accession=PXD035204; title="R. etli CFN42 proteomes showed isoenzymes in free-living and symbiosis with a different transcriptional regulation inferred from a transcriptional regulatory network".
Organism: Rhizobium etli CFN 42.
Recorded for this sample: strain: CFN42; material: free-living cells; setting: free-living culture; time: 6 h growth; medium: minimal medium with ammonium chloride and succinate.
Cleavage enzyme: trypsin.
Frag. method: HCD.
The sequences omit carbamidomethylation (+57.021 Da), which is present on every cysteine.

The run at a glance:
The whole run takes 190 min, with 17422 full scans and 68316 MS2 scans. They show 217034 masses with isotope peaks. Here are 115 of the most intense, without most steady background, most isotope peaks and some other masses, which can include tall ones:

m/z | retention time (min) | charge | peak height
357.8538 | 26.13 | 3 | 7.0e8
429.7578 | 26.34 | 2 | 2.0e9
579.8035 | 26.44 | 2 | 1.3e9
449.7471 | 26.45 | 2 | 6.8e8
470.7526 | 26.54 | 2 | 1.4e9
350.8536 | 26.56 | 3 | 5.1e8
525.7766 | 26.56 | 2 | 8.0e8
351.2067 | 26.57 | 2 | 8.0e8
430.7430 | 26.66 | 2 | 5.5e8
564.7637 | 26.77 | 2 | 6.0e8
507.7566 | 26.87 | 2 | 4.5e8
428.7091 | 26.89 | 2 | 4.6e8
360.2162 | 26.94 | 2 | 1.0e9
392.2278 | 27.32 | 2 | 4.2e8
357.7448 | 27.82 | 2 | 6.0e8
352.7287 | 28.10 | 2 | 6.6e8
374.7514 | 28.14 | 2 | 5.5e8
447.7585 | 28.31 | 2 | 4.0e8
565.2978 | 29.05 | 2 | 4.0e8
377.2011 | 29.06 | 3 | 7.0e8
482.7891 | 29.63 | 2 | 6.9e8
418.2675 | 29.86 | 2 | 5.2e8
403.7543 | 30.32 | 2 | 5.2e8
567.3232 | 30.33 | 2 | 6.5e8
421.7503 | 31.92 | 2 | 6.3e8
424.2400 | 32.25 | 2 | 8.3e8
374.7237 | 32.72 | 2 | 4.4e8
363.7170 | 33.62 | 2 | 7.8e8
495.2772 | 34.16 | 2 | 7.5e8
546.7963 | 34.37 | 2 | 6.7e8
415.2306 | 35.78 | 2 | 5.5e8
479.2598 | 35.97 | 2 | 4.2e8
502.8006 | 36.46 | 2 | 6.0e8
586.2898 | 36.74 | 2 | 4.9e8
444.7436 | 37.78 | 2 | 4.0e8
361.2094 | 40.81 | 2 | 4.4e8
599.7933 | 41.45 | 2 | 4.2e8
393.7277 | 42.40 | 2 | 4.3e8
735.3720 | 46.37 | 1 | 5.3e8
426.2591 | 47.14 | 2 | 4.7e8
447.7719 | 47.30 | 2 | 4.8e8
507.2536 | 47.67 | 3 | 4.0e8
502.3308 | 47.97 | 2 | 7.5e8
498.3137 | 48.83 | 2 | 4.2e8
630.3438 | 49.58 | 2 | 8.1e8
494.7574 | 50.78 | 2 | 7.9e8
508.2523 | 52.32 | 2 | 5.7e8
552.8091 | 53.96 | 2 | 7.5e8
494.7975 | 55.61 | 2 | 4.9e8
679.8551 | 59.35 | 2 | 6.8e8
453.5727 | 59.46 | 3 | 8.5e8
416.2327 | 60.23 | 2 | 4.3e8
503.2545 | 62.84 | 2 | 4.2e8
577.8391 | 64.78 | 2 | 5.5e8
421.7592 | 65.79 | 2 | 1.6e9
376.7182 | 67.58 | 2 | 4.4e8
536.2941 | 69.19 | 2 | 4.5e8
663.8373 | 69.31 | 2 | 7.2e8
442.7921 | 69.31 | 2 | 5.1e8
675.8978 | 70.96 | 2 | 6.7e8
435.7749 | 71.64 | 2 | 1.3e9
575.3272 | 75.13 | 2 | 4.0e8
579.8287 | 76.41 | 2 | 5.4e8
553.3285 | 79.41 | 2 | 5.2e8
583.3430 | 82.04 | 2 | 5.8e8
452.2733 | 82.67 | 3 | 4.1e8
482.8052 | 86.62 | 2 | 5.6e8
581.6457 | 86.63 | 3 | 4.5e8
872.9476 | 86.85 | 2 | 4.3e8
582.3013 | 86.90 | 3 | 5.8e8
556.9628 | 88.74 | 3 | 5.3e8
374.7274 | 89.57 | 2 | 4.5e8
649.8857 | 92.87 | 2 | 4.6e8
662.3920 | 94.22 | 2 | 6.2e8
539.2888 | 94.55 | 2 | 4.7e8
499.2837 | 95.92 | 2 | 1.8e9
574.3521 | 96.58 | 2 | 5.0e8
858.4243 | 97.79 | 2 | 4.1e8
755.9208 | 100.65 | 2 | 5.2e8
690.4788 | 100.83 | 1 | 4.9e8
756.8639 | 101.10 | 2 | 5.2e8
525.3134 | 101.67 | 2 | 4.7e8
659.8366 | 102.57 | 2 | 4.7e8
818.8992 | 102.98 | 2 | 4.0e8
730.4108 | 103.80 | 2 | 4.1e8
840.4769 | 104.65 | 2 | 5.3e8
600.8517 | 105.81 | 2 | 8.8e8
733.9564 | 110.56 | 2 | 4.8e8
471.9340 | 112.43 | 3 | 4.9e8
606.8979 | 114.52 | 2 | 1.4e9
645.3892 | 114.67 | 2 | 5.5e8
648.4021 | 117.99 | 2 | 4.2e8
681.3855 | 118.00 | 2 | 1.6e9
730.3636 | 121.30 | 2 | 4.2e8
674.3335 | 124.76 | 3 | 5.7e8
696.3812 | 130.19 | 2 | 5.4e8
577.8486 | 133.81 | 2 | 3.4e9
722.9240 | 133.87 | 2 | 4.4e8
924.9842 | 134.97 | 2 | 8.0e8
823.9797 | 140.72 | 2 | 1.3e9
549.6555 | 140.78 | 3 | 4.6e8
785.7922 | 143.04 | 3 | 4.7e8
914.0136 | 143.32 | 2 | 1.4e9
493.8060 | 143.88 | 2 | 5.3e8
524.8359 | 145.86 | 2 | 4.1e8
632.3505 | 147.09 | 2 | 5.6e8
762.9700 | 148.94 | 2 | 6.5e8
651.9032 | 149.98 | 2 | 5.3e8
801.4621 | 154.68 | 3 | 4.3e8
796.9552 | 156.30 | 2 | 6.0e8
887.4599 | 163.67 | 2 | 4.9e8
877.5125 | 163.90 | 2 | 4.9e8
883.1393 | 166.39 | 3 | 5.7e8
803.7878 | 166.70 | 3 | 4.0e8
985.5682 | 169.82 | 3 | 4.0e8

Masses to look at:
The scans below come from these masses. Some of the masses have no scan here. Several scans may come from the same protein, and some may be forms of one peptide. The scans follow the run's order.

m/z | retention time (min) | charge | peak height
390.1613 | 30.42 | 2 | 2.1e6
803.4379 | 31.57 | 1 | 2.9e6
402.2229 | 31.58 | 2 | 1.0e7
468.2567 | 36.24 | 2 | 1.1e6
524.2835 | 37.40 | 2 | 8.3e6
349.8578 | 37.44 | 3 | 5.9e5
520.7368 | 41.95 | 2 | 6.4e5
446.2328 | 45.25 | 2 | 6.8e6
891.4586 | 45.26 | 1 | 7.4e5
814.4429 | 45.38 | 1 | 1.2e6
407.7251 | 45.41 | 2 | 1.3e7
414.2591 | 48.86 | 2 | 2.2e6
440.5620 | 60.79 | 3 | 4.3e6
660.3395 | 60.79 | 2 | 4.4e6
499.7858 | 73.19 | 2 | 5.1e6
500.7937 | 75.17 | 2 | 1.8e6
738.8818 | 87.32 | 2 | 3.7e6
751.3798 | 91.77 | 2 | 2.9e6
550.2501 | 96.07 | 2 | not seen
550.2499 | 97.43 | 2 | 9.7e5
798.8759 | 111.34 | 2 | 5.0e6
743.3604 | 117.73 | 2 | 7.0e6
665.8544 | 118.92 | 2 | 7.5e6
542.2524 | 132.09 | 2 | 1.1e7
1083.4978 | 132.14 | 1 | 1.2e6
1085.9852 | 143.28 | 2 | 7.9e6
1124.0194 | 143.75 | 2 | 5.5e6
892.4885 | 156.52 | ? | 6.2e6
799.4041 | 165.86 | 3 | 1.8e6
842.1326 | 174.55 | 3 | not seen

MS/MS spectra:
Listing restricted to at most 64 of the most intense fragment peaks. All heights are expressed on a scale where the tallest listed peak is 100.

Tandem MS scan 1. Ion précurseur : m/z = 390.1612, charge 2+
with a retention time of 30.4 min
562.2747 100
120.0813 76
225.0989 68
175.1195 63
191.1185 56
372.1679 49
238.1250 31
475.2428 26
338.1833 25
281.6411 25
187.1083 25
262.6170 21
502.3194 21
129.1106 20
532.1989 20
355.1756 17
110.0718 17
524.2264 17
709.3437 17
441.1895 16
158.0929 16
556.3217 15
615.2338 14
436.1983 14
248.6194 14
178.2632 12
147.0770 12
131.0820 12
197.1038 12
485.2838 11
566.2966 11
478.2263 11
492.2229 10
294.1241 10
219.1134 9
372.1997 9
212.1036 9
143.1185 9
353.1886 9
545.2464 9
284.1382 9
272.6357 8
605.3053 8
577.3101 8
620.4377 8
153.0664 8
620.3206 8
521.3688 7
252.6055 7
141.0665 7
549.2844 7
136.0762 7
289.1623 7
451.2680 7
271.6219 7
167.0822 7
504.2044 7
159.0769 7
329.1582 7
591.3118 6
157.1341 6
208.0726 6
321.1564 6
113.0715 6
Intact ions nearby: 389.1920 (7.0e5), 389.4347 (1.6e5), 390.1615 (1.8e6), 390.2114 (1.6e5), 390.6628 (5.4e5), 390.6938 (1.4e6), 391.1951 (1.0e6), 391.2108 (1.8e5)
Candidate: unassigned

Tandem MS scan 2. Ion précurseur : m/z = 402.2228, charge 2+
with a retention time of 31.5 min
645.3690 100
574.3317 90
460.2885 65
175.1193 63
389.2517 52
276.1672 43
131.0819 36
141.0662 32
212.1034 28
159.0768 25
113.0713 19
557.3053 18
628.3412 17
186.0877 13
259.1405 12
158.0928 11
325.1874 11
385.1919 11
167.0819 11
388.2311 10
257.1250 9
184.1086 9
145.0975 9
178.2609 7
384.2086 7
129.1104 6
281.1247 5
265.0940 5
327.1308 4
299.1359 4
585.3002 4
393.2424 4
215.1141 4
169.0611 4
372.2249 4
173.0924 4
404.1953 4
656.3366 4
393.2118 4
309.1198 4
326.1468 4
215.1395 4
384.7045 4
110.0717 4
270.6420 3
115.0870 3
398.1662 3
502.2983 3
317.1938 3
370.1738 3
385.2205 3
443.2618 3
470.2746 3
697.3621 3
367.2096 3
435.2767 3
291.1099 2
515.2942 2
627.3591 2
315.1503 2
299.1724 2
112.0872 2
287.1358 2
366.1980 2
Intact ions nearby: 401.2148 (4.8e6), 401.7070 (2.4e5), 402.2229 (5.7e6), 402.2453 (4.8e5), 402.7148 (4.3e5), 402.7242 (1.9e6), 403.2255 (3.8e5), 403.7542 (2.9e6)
Candidate: GTANALTR
Posterior probability: 99%
Source protein: Protein-export membrane protein SecG (secG, Q2K870)
Fragment ions:
112.0872 immonium R-NH3
131.0819 a2
141.0662 b2-H2O
145.0975 int(TA-CO)
158.0928 y1-NH3
159.0768 b2
173.0924 int(TA)
175.1193 y1
186.0877 int(AN)
212.1034 b3-H2O
215.1395 int(LT)
257.1250 int(ANA)
259.1405 y2-NH3
276.1672 y2
287.1358 int(TAN)
299.1724 int(NAL)
326.1468 b4-H2O
327.1308 b4-NH3
372.2249 y3-NH3
389.2517 y3
398.1662 b5-NH3
443.2618 y4-NH3
460.2885 y4
557.3053 y5-NH3
574.3317 y5
627.3591 y6-H2O
628.3412 y6-NH3
645.3690 y6

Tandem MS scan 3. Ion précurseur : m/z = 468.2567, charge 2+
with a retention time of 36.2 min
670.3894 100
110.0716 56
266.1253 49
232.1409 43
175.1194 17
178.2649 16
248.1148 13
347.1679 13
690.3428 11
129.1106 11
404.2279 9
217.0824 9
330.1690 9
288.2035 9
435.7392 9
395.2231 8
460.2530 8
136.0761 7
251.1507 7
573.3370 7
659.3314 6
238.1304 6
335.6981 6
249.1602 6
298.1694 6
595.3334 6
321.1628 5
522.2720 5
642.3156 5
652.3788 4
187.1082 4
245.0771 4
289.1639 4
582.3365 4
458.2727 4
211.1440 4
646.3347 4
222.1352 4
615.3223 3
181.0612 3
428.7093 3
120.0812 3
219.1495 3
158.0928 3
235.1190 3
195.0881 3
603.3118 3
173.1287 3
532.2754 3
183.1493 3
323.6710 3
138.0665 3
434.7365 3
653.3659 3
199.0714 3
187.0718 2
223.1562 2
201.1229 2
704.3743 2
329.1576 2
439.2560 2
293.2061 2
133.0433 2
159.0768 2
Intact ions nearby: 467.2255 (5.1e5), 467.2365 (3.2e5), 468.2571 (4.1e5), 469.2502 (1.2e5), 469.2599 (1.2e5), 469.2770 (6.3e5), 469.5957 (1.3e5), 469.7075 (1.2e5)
Candidate: AGHPLLDGR
Posterior probability: 99%
Source protein: HTH-type transcriptional regulator PcaQ (GGE46_005092, A0A7W6VFS5)
Fragment ions:
110.0716 immonium H
158.0928 y1-NH3
175.1194 y1
183.1493 int(PL-CO)
195.0881 int(GH)
211.1440 int(PL)
232.1409 y2
235.1190 int(HP)
238.1304 a3
248.1148 b3-H2O
266.1253 b3
329.1576 y3-H2O
335.6981 y6++
347.1679 y3
395.2231 y7-H2O++
404.2279 y7++
439.2560 int(PLLD)
460.2530 y4
573.3370 y5
652.3788 y6-H2O
653.3659 y6-NH3
670.3894 y6
704.3743 b7

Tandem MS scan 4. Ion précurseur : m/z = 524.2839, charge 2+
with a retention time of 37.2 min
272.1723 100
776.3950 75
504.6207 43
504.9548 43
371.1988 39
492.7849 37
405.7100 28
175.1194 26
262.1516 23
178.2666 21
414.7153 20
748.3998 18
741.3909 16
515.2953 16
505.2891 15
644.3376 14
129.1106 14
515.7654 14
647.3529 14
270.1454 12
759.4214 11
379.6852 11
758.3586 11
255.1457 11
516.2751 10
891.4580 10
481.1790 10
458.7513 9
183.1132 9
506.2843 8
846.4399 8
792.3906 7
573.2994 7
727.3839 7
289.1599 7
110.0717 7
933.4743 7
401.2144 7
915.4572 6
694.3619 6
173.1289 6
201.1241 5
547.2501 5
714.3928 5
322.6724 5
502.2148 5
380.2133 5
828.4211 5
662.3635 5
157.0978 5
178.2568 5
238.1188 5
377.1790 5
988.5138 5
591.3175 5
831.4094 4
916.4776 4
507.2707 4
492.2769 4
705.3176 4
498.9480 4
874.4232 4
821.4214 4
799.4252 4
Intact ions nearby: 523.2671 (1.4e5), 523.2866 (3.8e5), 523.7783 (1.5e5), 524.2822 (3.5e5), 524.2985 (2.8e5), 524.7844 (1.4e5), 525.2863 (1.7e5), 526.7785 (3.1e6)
Candidate: RVYVEEPR
Posterior probability: 98%
Source protein: Lectin-like protein BA14k (RHE_CH03006, Q2K5W3)
Fragment ions:
175.1194 y1
255.1457 y2-NH3
272.1723 y2
401.2144 y3
515.7654 precursor-NH3++
647.3529 b5
748.3998 a6
776.3950 b6
792.3906 y6
891.4580 y7

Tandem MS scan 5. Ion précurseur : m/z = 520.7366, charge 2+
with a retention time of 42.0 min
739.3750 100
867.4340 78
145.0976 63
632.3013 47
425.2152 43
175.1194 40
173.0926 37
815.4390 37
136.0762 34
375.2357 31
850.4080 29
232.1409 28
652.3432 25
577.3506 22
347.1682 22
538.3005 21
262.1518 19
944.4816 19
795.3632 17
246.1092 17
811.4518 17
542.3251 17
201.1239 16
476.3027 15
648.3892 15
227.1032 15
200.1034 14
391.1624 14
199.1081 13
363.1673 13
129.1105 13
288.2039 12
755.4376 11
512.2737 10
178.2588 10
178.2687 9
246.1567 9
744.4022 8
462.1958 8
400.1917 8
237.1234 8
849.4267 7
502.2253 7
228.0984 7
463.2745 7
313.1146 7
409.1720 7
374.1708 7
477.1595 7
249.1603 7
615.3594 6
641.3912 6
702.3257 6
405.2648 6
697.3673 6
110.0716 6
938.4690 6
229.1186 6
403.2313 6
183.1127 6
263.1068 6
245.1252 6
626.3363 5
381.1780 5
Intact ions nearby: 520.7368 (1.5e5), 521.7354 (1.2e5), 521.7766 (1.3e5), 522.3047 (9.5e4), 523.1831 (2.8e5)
Candidate: SGTYIGN(+0.98)DGR
Posterior probability: 99%
Source protein: Lectin-like protein BA14k (RHE_CH03006, Q2K5W3)
Fragment ions:
136.0762 immonium Y
175.1194 y1
228.0984 b3-H2O
232.1409 y2
246.1092 b3
347.1682 y3
381.1780 a4
391.1624 b4-H2O
409.1720 b4
462.1958 y4
632.3013 y6
795.3632 y7

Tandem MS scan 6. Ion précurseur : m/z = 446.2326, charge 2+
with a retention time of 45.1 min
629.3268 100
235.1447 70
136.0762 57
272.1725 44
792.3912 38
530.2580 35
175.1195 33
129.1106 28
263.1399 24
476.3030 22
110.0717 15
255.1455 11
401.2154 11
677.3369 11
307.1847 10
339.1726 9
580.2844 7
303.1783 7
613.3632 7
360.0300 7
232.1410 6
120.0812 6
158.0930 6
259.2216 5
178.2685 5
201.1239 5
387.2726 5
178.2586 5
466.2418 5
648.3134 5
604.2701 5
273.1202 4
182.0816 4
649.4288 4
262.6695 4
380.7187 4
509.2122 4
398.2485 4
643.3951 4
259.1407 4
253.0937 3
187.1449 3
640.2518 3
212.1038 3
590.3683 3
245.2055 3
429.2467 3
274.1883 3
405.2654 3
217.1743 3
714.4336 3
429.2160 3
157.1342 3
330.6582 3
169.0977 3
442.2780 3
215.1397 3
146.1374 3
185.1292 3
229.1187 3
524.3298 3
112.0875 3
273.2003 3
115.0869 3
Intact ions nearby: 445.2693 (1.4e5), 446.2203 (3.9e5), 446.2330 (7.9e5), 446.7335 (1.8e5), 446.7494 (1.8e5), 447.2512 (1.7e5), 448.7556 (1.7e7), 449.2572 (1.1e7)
Against scan 4, the neutral mass is about 156.10 Da lighter. Recurring here: scan 4's y1, y2, y3 and y6.
Candidate: VYVEEPR
Posterior probability: 99%
Source protein: Lectin-like protein BA14k (RHE_CH03006, Q2K5W3)
Fragment ions:
112.0875 immonium R-NH3
136.0762 immonium Y
158.0930 y1-NH3
175.1195 y1
201.1239 int(VE-CO)
229.1187 int(VE)
235.1447 a2
255.1455 y2-NH3
263.1399 b2
272.1725 y2
401.2154 y3
530.2580 y4
629.3268 y5
792.3912 y6

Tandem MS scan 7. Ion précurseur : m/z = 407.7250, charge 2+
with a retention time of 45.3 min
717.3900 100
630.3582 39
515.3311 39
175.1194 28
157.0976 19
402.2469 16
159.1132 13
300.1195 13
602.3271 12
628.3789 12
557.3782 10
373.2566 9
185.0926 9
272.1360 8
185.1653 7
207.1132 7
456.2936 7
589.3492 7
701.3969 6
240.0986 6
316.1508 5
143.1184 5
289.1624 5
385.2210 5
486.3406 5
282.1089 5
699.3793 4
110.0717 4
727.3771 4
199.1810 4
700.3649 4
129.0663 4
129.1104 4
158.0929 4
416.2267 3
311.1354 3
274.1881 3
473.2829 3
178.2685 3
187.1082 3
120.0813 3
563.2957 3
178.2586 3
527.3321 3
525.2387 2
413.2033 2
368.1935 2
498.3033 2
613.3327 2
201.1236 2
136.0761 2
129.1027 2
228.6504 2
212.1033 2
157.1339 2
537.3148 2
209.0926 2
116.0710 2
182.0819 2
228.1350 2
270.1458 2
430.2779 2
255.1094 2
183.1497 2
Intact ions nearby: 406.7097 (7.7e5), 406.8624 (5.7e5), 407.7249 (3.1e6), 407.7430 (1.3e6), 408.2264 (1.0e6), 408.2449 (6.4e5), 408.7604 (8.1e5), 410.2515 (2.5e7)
Candidate: PSDILNR
Posterior probability: 99%
Source protein: Protein-export membrane protein SecG (secG, Q2K870)
Fragment ions:
157.0976 a2
158.0929 y1-NH3
175.1194 y1
185.0926 b2
228.1350 int(LN)
272.1360 y2-NH3
282.1089 b3-H2O
289.1624 y2
300.1195 b3
316.1508 int(SDI)
385.2210 y3-NH3
402.2469 y3
413.2033 b4
498.3033 y4-NH3
515.3311 y4
613.3327 y5-NH3
630.3582 y5
699.3793 y6-H2O
700.3649 y6-NH3
717.3900 y6

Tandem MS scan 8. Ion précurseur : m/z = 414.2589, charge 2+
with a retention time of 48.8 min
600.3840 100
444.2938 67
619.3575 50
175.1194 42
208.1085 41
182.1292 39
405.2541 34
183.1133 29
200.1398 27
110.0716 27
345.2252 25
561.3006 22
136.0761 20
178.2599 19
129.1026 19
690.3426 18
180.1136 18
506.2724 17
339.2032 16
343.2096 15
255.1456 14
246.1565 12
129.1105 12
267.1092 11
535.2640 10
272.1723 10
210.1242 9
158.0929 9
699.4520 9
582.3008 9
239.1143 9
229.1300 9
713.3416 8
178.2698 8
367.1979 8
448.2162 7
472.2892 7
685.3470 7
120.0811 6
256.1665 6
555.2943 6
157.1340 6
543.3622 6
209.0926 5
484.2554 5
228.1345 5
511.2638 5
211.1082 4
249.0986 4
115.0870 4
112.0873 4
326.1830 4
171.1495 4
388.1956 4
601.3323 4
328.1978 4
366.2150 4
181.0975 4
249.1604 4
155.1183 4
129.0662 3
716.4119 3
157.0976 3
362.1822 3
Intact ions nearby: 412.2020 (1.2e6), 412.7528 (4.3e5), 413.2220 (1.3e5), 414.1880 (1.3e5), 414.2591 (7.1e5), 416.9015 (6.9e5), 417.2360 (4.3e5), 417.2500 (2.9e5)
Candidate: QVGVVVAR
Posterior probability: 99%
Source protein: Probable protein secretion protein, HlyD family (RHE_PF00286, Q2JZ10)
Fragment ions:
112.0873 immonium R-NH3
129.1026 int(VG-CO)
157.0976 int(VG)
158.0929 y1-NH3
175.1194 y1
200.1398 a2
210.1242 b2-H2O
211.1082 b2-NH3
228.1345 b2
229.1300 y2-NH3
246.1565 y2
256.1665 int(VGV)
328.1978 y3-NH3
345.2252 y3
366.2150 b4-H2O
367.1979 b4-NH3
405.2541 precursor-H2O++
444.2938 y4
543.3622 y5
600.3840 y6
699.4520 y7

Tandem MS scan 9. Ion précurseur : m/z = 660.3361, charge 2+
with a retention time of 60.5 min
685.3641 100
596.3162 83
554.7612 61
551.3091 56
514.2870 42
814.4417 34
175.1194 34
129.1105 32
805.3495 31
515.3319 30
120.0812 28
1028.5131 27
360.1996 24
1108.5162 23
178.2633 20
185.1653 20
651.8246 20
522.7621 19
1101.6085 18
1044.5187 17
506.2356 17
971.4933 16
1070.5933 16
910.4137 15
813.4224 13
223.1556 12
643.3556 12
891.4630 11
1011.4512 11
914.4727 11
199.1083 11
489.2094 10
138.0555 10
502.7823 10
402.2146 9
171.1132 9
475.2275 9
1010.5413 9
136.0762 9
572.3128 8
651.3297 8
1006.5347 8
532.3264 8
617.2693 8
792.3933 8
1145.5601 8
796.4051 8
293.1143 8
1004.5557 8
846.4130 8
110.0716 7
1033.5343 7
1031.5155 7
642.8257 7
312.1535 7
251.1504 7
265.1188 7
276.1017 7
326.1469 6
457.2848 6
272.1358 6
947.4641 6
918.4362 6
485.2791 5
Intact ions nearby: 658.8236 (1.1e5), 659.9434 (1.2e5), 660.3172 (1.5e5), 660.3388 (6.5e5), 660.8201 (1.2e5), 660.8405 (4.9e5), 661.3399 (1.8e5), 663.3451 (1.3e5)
Compared with scan 7, this peptide measures about 505.22 Da heavier. Shared peaks include scan 7's y1 and y4. Shifted by that mass: scan 7's b3 to 805.3495 (b7 here), b4 to 918.4362 (b8 here).
Candidate: YEGRPSDILNR
Posterior probability: 90%
Source protein: Protein-export membrane protein SecG (secG, Q2K870)
Fragment ions:
136.0762 immonium Y
175.1194 y1
265.1188 a2
272.1358 y2-NH3
293.1143 b2
489.2094 b4-NH3
506.2356 b4
514.2870 y9++
515.3319 y4
651.3297 precursor-H2O++
651.8246 precursor-NH3++
805.3495 b7
814.4417 y7
918.4362 b8
1010.5413 y9-NH3
1031.5155 b9
1145.5601 b10

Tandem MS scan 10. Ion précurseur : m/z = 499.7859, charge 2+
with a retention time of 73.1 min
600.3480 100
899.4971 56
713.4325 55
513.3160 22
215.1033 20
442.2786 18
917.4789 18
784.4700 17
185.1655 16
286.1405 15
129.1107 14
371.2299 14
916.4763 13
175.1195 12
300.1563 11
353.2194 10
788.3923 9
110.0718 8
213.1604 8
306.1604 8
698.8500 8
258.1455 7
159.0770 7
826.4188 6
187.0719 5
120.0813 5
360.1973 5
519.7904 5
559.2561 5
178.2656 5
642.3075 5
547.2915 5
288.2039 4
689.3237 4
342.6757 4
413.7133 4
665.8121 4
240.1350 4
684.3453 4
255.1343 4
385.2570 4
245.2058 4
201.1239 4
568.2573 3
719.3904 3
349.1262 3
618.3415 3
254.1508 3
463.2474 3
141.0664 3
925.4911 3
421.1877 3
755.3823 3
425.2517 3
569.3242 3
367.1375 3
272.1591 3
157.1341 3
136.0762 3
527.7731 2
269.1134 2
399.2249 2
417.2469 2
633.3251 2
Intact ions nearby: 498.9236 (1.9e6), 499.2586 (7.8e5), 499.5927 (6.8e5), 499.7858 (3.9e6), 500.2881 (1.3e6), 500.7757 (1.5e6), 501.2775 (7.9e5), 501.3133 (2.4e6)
Candidate: GEVIASPAVR
Posterior probability: 70%
Source protein: Malonyl-CoA decarboxylase (GGE46_001380, A0A7W6Y8I1), if the peptide is right
Fragment ions:
159.0770 a2
175.1195 y1
187.0719 b2
254.1508 int(IAS-H2O)
258.1455 a3
272.1591 int(IAS)
286.1405 b3
371.2299 a4
399.2249 b4
425.2517 y4-NH3
442.2786 y4
600.3480 y6
713.4325 y7

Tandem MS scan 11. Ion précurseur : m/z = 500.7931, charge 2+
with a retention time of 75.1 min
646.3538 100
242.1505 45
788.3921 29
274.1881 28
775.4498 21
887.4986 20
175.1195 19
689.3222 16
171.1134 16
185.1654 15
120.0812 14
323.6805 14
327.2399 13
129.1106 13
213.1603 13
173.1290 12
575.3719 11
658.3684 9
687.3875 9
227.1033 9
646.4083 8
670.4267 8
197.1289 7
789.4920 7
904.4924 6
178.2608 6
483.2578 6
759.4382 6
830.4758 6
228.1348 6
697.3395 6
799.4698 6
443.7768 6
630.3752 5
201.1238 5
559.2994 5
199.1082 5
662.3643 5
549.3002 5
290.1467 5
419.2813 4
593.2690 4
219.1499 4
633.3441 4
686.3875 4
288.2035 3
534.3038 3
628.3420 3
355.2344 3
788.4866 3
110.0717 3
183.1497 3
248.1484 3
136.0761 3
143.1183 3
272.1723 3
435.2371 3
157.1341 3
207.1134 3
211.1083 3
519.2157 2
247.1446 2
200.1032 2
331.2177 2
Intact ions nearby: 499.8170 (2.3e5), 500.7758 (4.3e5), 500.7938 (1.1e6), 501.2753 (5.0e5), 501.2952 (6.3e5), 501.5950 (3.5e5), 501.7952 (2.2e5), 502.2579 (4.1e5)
Candidate: IGALPTVSSR
Posterior probability: 99%
Source protein: HTH-type transcriptional regulator PcaQ (GGE46_005092, A0A7W6VFS5)
Fragment ions:
143.1183 a2
171.1134 b2
175.1195 y1
242.1505 b3
323.6805 y6++
327.2399 a4
355.2344 b4
549.3002 y5
628.3420 y6-H2O
646.3538 y6
759.4382 y7
830.4758 y8
887.4986 y9

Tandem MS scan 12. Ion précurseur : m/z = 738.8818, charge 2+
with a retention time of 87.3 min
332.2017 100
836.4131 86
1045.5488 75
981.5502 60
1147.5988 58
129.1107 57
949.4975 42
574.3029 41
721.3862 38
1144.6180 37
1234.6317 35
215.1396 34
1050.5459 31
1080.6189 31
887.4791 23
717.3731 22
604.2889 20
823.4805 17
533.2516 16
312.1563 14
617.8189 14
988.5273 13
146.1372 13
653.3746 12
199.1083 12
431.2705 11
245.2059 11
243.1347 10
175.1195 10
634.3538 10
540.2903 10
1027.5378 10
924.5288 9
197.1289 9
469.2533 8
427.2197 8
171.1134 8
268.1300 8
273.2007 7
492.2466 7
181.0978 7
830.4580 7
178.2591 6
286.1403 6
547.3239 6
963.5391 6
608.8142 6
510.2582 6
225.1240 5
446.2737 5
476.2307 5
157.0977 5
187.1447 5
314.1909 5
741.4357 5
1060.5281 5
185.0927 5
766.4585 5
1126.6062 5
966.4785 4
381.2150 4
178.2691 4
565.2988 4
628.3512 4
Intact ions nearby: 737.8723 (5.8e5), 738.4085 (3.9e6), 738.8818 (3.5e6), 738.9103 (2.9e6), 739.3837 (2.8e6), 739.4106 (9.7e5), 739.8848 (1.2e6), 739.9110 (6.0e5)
Candidate: EISPTIDSSTGTIR
Posterior probability: 99%
Source protein: Probable protein secretion protein, HlyD family (RHE_PF00286, Q2JZ10)
Fragment ions:
175.1195 y1
215.1396 a2
225.1240 b2-H2O
243.1347 b2
268.1300 int(SPT-H2O)
286.1403 int(SPT)
312.1563 b3-H2O
427.2197 b4
446.2737 y4
510.2582 b5-H2O
547.3239 y5
565.2988 y11-H2O++
574.3029 y11++
608.8142 y12-H2O++
617.8189 y12++
634.3538 y6
721.3862 y7
836.4131 y8
949.4975 y9
1050.5459 y10
1147.5988 y11
1234.6317 y12

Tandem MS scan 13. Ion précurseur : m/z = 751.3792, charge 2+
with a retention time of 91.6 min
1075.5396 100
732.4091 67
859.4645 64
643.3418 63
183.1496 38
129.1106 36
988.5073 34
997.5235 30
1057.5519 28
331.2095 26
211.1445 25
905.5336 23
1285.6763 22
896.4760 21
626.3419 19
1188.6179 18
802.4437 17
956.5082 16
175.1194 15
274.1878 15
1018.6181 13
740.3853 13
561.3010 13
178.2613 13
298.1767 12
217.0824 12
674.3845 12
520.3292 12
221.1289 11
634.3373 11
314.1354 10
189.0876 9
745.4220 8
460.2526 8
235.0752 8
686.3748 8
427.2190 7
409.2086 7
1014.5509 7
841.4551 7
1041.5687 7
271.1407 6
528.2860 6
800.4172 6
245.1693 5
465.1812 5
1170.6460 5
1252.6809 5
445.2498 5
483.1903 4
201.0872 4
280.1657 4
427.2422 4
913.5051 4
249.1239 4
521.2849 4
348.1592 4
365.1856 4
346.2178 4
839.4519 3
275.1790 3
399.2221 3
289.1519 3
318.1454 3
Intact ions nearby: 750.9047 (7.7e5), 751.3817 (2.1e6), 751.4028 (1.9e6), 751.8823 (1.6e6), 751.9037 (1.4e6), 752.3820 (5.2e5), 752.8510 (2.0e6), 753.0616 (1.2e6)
Candidate: SEPLSEGGALTGEVR
Posterior probability: 99%
Source protein: Probable protein secretion protein, HlyD family (RHE_PF00286, Q2JZ10)
Fragment ions:
175.1194 y1
183.1496 int(PL-CO)
189.0876 a2
211.1445 int(PL)
217.0824 b2
274.1878 y2
280.1657 int(PLS-H2O)
298.1767 int(PLS)
314.1354 b3
399.2221 a4
409.2086 b4-H2O
427.2190 b4
460.2526 y4
561.3010 y5
634.3373 y13-H2O++
643.3418 y13++
674.3845 y6
745.4220 y7
802.4437 y8
841.4551 y9-H2O
859.4645 y9
988.5073 y10
1075.5396 y11
1188.6179 y12
1285.6763 y13

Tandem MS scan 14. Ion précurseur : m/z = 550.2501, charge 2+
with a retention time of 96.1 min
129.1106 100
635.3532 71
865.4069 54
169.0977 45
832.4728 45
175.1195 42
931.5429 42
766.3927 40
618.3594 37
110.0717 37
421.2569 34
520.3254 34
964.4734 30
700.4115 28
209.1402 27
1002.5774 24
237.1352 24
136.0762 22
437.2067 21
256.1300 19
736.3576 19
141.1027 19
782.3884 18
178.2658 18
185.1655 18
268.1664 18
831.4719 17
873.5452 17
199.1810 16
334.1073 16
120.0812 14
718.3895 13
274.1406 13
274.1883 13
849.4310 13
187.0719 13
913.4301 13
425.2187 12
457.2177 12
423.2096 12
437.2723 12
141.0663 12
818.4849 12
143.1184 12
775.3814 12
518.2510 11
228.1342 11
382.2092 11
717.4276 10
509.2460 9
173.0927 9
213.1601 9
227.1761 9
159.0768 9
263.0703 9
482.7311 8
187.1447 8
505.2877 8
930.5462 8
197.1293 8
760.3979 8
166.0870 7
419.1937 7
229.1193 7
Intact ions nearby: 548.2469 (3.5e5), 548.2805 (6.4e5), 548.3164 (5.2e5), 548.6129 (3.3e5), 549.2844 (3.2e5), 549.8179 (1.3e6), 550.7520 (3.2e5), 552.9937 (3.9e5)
Candidate: ADM(+15.99)MDVFVR
Posterior probability: 95%
Source protein: Aminopyrimidine aminohydrolase (RHE_CH00249, Q2KDL4)
Fragment ions:
120.0812 immonium F
159.0768 a2
175.1195 y1
187.0719 b2
274.1883 y2
334.1073 b3
421.2569 y3
425.2187 y7-CH4SO++
457.2177 y7++
518.2510 precursor-CH4SO++
520.3254 y4
635.3532 y5
766.3927 y6
849.4310 y7-CH4SO
913.4301 y7

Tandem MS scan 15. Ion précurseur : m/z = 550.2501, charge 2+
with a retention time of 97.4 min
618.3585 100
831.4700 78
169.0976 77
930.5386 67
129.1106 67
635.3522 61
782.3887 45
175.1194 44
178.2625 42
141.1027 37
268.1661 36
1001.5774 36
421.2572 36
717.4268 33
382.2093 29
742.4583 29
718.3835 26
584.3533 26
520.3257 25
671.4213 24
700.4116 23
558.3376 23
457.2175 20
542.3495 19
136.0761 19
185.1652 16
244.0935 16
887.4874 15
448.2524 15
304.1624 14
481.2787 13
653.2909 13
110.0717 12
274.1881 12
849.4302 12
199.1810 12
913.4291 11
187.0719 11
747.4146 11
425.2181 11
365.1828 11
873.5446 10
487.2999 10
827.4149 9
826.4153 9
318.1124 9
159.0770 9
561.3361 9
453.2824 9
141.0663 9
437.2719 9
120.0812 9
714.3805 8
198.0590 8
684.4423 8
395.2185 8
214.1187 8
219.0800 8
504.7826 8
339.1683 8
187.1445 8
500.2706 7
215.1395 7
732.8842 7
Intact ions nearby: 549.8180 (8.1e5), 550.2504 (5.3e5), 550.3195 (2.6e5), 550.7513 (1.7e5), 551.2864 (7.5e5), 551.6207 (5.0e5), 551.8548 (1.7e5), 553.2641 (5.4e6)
Same precursor as scan 14. A modification may sit on another residue here, which would move the fragments between the two sites. The peaks in common include scan 14's b2, y1, y2, y3, y4, y5, y7 and y7++.
Candidate: ADMM(+15.99)DVFVR
Posterior probability: 99%
Source protein: Aminopyrimidine aminohydrolase (RHE_CH00249, Q2KDL4)
Fragment ions:
120.0812 immonium F
159.0770 a2
175.1194 y1
187.0719 b2
274.1881 y2
318.1124 b3
421.2572 y3
425.2181 y7-CH4SO++
457.2175 y7++
520.3257 y4
635.3522 y5
782.3887 y6
849.4302 y7-CH4SO
913.4291 y7
Probably co-isolated: ENIALALQAR (2+, m/z 549.82): b2 244.0935, y4 487.2999, y5 558.3376, y6 671.4213, y7 742.4583

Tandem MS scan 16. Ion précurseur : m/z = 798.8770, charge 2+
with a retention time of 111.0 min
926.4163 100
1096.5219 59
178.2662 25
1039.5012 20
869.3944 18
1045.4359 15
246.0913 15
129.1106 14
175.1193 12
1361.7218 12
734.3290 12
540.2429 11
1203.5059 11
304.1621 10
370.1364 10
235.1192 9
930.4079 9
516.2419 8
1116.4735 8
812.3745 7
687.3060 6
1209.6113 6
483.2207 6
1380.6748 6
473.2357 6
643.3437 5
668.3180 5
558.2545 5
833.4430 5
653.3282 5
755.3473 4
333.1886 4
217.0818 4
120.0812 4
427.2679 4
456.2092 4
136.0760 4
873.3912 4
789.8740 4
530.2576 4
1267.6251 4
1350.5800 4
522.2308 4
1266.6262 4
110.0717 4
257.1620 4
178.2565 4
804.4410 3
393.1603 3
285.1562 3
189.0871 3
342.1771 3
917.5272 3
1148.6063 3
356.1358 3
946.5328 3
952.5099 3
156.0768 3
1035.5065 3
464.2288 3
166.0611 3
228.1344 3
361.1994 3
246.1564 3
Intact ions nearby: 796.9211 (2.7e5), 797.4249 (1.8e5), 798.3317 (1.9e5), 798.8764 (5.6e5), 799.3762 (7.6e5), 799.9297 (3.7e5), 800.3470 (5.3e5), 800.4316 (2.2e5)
Candidate: SEGGGLGIGGGSGFMSAR
Posterior probability: 99%
Source protein: Protein-export membrane protein SecG (secG, Q2K870)
Fragment ions:
120.0812 immonium F
175.1193 y1
189.0871 a2
217.0818 b2
228.1344 int(GGL)
246.1564 y2
285.1562 int(GGGL)
333.1886 y3
370.1364 b5-H2O
464.2288 y4
483.2207 b6-H2O
530.2576 a7
540.2429 b7-H2O
558.2545 b7
653.3282 b8-H2O
668.3180 y6
755.3473 y7
789.8740 precursor-H2O++
812.3745 y8
869.3944 y9
926.4163 y10
1039.5012 y11
1096.5219 y12
1209.6113 y13
1266.6262 y14
1267.6251 y14 13C
1380.6748 y16

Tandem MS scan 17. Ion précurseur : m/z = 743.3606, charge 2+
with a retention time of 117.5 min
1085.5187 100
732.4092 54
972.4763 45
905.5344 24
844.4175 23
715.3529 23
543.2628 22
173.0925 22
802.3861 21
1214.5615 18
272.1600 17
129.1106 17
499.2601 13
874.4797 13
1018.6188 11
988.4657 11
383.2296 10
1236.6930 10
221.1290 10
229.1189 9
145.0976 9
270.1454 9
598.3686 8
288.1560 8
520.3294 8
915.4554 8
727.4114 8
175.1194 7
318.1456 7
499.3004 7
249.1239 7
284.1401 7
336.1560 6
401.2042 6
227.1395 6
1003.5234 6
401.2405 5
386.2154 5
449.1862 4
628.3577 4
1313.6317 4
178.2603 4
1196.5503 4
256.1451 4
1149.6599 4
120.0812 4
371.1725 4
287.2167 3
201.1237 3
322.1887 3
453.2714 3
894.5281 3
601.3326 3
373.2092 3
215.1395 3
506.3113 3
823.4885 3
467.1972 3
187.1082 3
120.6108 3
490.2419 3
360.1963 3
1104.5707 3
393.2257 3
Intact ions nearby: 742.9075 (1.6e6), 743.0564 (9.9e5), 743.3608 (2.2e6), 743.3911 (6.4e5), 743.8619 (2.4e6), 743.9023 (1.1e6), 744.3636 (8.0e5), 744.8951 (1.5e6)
Candidate: TAVEPWSPQWER
Posterior probability: 99%
Source protein: Lectin-like protein BA14k (RHE_CH03006, Q2K5W3)
Fragment ions:
145.0976 a2
173.0925 b2
175.1194 y1
272.1600 b3
371.1725 int(PWS)
373.2092 a4
401.2042 b4
490.2419 y3
543.2628 y8++
715.3529 y5
802.3861 y6
988.4657 y7
1085.5187 y8
1196.5503 y9-H2O
1214.5615 y9
1313.6317 y10

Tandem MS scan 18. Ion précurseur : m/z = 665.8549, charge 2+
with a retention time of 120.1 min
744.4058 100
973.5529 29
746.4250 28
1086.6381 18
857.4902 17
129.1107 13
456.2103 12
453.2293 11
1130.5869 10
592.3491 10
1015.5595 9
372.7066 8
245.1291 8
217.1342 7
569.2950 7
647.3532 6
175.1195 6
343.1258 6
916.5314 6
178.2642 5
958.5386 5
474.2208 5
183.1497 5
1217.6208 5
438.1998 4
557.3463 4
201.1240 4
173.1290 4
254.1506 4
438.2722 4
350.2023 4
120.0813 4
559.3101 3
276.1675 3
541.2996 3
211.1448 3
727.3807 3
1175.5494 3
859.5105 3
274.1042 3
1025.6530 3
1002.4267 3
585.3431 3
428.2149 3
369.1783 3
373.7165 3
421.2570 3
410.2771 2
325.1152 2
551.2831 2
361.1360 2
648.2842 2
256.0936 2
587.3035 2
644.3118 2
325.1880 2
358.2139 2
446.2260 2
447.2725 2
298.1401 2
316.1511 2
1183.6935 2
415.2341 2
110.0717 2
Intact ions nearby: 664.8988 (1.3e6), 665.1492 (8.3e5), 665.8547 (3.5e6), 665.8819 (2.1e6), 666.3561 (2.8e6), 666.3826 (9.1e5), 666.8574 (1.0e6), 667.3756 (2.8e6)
Candidate: LSDGTLPPEVFR
Posterior probability: 99%
Source protein: Aminopyrimidine aminohydrolase (RHE_CH00249, Q2KDL4)
Fragment ions:
120.0813 immonium F
173.1290 a2
175.1195 y1
183.1497 int(LP-CO)
201.1240 b2
211.1448 int(LP)
256.0936 int(DGT-H2O)
274.1042 int(DGT)
298.1401 b3-H2O
316.1511 b3
361.1360 int(SDGT)
372.7066 y6++
421.2570 y3
446.2260 a5
456.2103 b5-H2O
474.2208 b5
559.3101 a6
569.2950 b6-H2O
587.3035 b6
647.3532 y5
727.3807 y6-NH3
744.4058 y6
857.4902 y7
958.5386 y8
1015.5595 y9
1130.5869 y10
1217.6208 y11

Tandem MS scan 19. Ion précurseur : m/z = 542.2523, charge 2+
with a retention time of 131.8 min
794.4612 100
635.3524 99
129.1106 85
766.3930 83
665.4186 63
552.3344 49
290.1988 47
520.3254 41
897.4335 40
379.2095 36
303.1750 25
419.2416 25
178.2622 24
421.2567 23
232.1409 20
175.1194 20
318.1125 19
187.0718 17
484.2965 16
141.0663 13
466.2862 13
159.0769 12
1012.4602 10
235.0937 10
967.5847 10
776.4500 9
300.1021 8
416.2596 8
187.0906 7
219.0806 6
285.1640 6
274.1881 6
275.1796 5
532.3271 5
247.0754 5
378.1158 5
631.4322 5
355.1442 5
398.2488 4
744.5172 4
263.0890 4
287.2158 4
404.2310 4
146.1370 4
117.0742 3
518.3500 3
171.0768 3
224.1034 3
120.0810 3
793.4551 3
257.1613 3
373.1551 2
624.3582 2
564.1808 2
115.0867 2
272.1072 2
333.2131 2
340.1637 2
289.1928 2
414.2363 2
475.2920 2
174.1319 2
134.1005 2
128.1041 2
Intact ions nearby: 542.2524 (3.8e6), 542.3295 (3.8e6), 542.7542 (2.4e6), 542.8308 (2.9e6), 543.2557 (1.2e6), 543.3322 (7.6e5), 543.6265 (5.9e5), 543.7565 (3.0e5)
Relative to scan 14, the neutral mass is about 16.00 Da lighter. The peaks in common include scan 14's b2, y1, y2, y3, y4, y5 and y6. Shifted by that mass: scan 14's b3 to 318.1125, y7 to 897.4335.
Candidate: ADMMDVFVR
Posterior probability: 99%
Source protein: Aminopyrimidine aminohydrolase (RHE_CH00249, Q2KDL4)
Fragment ions:
120.0810 immonium F
159.0769 a2
175.1194 y1
187.0718 b2
257.1613 y2-NH3
274.1881 y2
300.1021 b3-H2O
318.1125 b3
378.1158 int(DMM)
404.2310 y3-NH3
421.2567 y3
520.3254 y4
564.1808 b5
635.3524 y5
766.3930 y6
897.4335 y7
1012.4602 y8

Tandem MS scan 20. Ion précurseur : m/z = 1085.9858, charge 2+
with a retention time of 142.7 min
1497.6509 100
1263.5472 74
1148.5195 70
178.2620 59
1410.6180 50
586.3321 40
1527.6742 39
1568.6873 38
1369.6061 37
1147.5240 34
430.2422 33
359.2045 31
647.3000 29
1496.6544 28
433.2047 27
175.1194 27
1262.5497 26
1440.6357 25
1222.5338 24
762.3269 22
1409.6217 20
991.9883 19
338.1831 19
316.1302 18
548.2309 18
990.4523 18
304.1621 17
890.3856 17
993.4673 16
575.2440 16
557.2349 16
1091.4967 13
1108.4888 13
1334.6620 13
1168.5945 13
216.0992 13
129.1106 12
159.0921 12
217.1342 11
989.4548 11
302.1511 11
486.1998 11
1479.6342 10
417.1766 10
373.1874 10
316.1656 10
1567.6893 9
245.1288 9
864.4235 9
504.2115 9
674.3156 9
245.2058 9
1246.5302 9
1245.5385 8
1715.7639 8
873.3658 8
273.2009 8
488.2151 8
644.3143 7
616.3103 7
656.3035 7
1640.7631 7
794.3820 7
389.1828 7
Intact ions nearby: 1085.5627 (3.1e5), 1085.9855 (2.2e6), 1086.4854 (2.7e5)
Candidate: WETNLSAFNDEYDGVAPSR
Posterior probability: 99%
Source protein: Hypothetical conserved protein (RHE_CH00430, Q2KD34)
Fragment ions:
159.0921 immonium W
175.1194 y1
316.1302 b2
359.2045 y3
389.1828 a3
417.1766 b3
430.2422 y4
586.3321 y6
864.4235 y8
993.4673 y9
1108.4888 y10
1222.5338 y11
1369.6061 y12
1440.6357 y13
1527.6742 y14
1640.7631 y15

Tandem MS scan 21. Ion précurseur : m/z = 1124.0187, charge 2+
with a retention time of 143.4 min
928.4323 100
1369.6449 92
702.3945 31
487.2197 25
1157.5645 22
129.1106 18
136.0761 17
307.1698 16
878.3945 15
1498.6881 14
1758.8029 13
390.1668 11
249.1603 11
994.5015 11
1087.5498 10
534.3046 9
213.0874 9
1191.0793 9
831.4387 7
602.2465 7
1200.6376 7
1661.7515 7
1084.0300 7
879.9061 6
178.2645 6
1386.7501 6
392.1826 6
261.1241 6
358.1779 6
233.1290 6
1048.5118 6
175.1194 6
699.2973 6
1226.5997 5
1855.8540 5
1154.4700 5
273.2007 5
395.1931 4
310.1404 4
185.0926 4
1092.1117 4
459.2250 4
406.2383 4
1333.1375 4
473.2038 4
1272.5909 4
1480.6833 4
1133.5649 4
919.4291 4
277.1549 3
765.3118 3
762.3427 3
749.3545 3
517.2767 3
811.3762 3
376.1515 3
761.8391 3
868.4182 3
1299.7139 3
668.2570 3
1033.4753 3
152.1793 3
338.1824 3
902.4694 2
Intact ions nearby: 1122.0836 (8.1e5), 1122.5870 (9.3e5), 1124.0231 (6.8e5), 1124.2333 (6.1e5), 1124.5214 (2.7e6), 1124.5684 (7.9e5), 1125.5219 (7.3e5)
Candidate: YIDPPYEPDYYEPAPVYR
Posterior probability: 99%
Source protein: Lectin-like protein BA14k (RHE_CH03006, Q2K5W3)
Fragment ions:
136.0761 immonium Y
175.1194 y1
185.0926 int(DP-CO)
213.0874 int(DP)
233.1290 int(PY-CO)
249.1603 a2
261.1241 int(PY)
277.1549 b2
310.1404 int(DPP)
338.1824 y2
358.1779 int(PPY)
376.1515 int(PDY)
390.1668 int(PYE)
392.1826 b3
395.1931 int(EPAP)
473.2038 int(DPPY)
487.2197 int(PPYE)
517.2767 y4-NH3
534.3046 y4
602.2465 int(PYEPD)
668.2570 int(PDYYE)
699.2973 int(PPYEPD)
702.3945 y6
749.3545 b6
765.3118 int(PYEPDY)
831.4387 y7
878.3945 b7
879.9061 y14++
919.4291 y15-H2O++
928.4323 y15++
994.5015 y8
1033.4753 y17-H2O++
1157.5645 y9
1272.5909 y10
1369.6449 y11
1480.6833 y12-H2O
1498.6881 y12
1661.7515 y13
1758.8029 y14
1855.8540 y15

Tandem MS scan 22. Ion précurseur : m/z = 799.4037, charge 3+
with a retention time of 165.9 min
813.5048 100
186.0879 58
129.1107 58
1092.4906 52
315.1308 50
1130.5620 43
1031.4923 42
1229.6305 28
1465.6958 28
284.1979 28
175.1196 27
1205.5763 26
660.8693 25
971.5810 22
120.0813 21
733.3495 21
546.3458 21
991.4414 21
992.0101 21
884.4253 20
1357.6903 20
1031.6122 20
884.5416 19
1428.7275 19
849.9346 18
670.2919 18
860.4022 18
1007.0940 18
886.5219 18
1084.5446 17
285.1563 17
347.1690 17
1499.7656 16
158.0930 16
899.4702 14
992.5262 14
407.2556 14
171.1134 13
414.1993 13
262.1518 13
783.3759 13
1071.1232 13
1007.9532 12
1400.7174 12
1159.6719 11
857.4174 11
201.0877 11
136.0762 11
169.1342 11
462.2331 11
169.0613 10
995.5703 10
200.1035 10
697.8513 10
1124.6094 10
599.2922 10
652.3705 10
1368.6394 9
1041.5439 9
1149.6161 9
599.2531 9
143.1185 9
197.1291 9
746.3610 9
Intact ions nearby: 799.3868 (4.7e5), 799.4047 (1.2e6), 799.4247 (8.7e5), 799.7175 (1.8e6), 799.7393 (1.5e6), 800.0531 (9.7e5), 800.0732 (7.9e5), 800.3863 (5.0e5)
Candidate: NAEVGQVAQAAQVVFTLAHDGDR
Posterior probability: 99%
Source protein: Probable protein secretion protein, HlyD family (RHE_PF00286, Q2JZ10)
Fragment ions:
120.0813 immonium F
158.0930 a2
169.0613 b2-NH3
175.1196 y1
186.0879 b2
285.1563 int(VGQ)
315.1308 b3
347.1690 y3
414.1993 b4
599.2531 y5
670.2919 y6
783.3759 y7
849.9346 y16++
884.4253 y8
899.4702 y17++
992.0101 y19++
1031.4923 y9
1041.5439 y20++
1130.5620 y10
1229.6305 y11
1357.6903 y12
1428.7275 y13
1499.7656 y14

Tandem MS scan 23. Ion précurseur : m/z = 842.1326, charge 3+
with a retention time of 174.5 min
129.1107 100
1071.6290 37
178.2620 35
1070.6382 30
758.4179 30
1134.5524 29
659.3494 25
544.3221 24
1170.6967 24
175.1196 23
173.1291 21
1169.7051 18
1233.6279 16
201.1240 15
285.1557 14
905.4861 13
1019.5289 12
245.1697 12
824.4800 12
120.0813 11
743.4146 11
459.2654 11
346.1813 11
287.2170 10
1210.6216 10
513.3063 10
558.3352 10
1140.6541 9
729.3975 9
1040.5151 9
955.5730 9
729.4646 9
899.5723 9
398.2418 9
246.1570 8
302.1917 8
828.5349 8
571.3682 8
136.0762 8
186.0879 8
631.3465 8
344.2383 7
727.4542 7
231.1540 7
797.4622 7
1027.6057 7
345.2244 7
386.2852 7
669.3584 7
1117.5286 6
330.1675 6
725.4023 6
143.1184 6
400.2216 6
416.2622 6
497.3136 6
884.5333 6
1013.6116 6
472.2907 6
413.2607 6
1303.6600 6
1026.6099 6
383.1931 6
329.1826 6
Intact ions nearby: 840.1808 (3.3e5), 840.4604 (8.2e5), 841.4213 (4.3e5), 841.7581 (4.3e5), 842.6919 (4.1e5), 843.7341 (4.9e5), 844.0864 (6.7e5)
Candidate: unassigned
Some peaks fit a peptide that may have been co-isolated: ALTNLVGNAVATIVVAR (2+, m/z 841.50): y1 175.1196, y2 246.1570, y3 345.2244, b4 400.2216, b5 513.3063, y7 729.4646, y8 828.5349, y9 899.5723, y10 1013.6116, y11 1070.6382, y12 1169.7051

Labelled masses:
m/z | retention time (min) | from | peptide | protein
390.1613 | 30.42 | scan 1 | unassigned | -
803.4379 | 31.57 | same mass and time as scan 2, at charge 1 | GTANALTR | secG
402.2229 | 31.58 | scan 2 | GTANALTR | secG
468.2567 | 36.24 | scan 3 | AGHPLLDGR | HTH-type transcriptional regulator PcaQ (A0A7W6VFS5)
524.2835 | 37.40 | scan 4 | RVYVEEPR | Lectin-like protein BA14k (Q2K5W3)
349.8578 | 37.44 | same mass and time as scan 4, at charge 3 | RVYVEEPR | Lectin-like protein BA14k (Q2K5W3)
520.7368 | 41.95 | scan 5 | SGTYIGN(+0.98)DGR | Lectin-like protein BA14k (Q2K5W3)
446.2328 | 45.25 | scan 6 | VYVEEPR | Lectin-like protein BA14k (Q2K5W3)
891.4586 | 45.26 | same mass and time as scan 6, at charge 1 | VYVEEPR | Lectin-like protein BA14k (Q2K5W3)
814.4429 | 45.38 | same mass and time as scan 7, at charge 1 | PSDILNR | secG
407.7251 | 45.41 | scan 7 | PSDILNR | secG
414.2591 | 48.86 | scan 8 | QVGVVVAR | Probable protein secretion protein, HlyD family (Q2JZ10)
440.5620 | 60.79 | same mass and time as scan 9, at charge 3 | YEGRPSDILNR | secG
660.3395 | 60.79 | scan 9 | YEGRPSDILNR | secG
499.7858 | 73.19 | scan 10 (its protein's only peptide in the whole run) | GEVIASPAVR (uncertain) | Malonyl-CoA decarboxylase (A0A7W6Y8I1), if the peptide is right (rests on one peptide)
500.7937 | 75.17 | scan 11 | IGALPTVSSR | HTH-type transcriptional regulator PcaQ (A0A7W6VFS5)
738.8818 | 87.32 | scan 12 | EISPTIDSSTGTIR | Probable protein secretion protein, HlyD family (Q2JZ10)
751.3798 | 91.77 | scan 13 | SEPLSEGGALTGEVR | Probable protein secretion protein, HlyD family (Q2JZ10)
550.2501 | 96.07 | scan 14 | ADM(+15.99)MDVFVR | Aminopyrimidine aminohydrolase (Q2KDL4)
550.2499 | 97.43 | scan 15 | ADMM(+15.99)DVFVR | Aminopyrimidine aminohydrolase (Q2KDL4)
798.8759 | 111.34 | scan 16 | SEGGGLGIGGGSGFMSAR | secG
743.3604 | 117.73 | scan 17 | TAVEPWSPQWER | Lectin-like protein BA14k (Q2K5W3)
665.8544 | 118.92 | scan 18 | LSDGTLPPEVFR | Aminopyrimidine aminohydrolase (Q2KDL4)
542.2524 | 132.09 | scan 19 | ADMMDVFVR | Aminopyrimidine aminohydrolase (Q2KDL4)
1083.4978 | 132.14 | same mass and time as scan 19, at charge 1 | ADMMDVFVR | Aminopyrimidine aminohydrolase (Q2KDL4)
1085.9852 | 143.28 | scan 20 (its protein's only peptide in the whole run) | WETNLSAFNDEYDGVAPSR | Hypothetical conserved protein (Q2KD34) (rests on one peptide)
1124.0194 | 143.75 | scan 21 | YIDPPYEPDYYEPAPVYR | Lectin-like protein BA14k (Q2K5W3)
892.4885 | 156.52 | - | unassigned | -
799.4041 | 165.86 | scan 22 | NAEVGQVAQAAQVVFTLAHDGDR | Probable protein secretion protein, HlyD family (Q2JZ10)
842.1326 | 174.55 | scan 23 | unassigned | -

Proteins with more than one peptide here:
- Scans 2, 7, 9 and 16: 4 peptides of Protein-export membrane protein SecG (secG, Q2K870). These scans cover residues 25-50 and 72-82 of its 162 residues.
- Scans 3 and 11: 2 peptides of HTH-type transcriptional regulator PcaQ (GGE46_005092, A0A7W6VFS5). These scans cover residues 100-109 and 178-186 of its 305 residues.
- Scans 4, 5, 6, 17 and 21: 5 peptides of Lectin-like protein BA14k (RHE_CH03006, Q2K5W3). These scans cover residues 69-86, 90-97, 110-121 and 134-143 of its 150 residues.
- Scans 8, 12, 13 and 22: 4 peptides of Probable protein secretion protein, HlyD family (RHE_PF00286, Q2JZ10). These scans cover residues 32-54, 181-203 and 240-253 of its 357 residues.
- Scans 14, 15, 18 and 19: 2 peptides of Aminopyrimidine aminohydrolase (RHE_CH00249, Q2KDL4). These scans cover residues 38-49 and 204-212 of its 232 residues.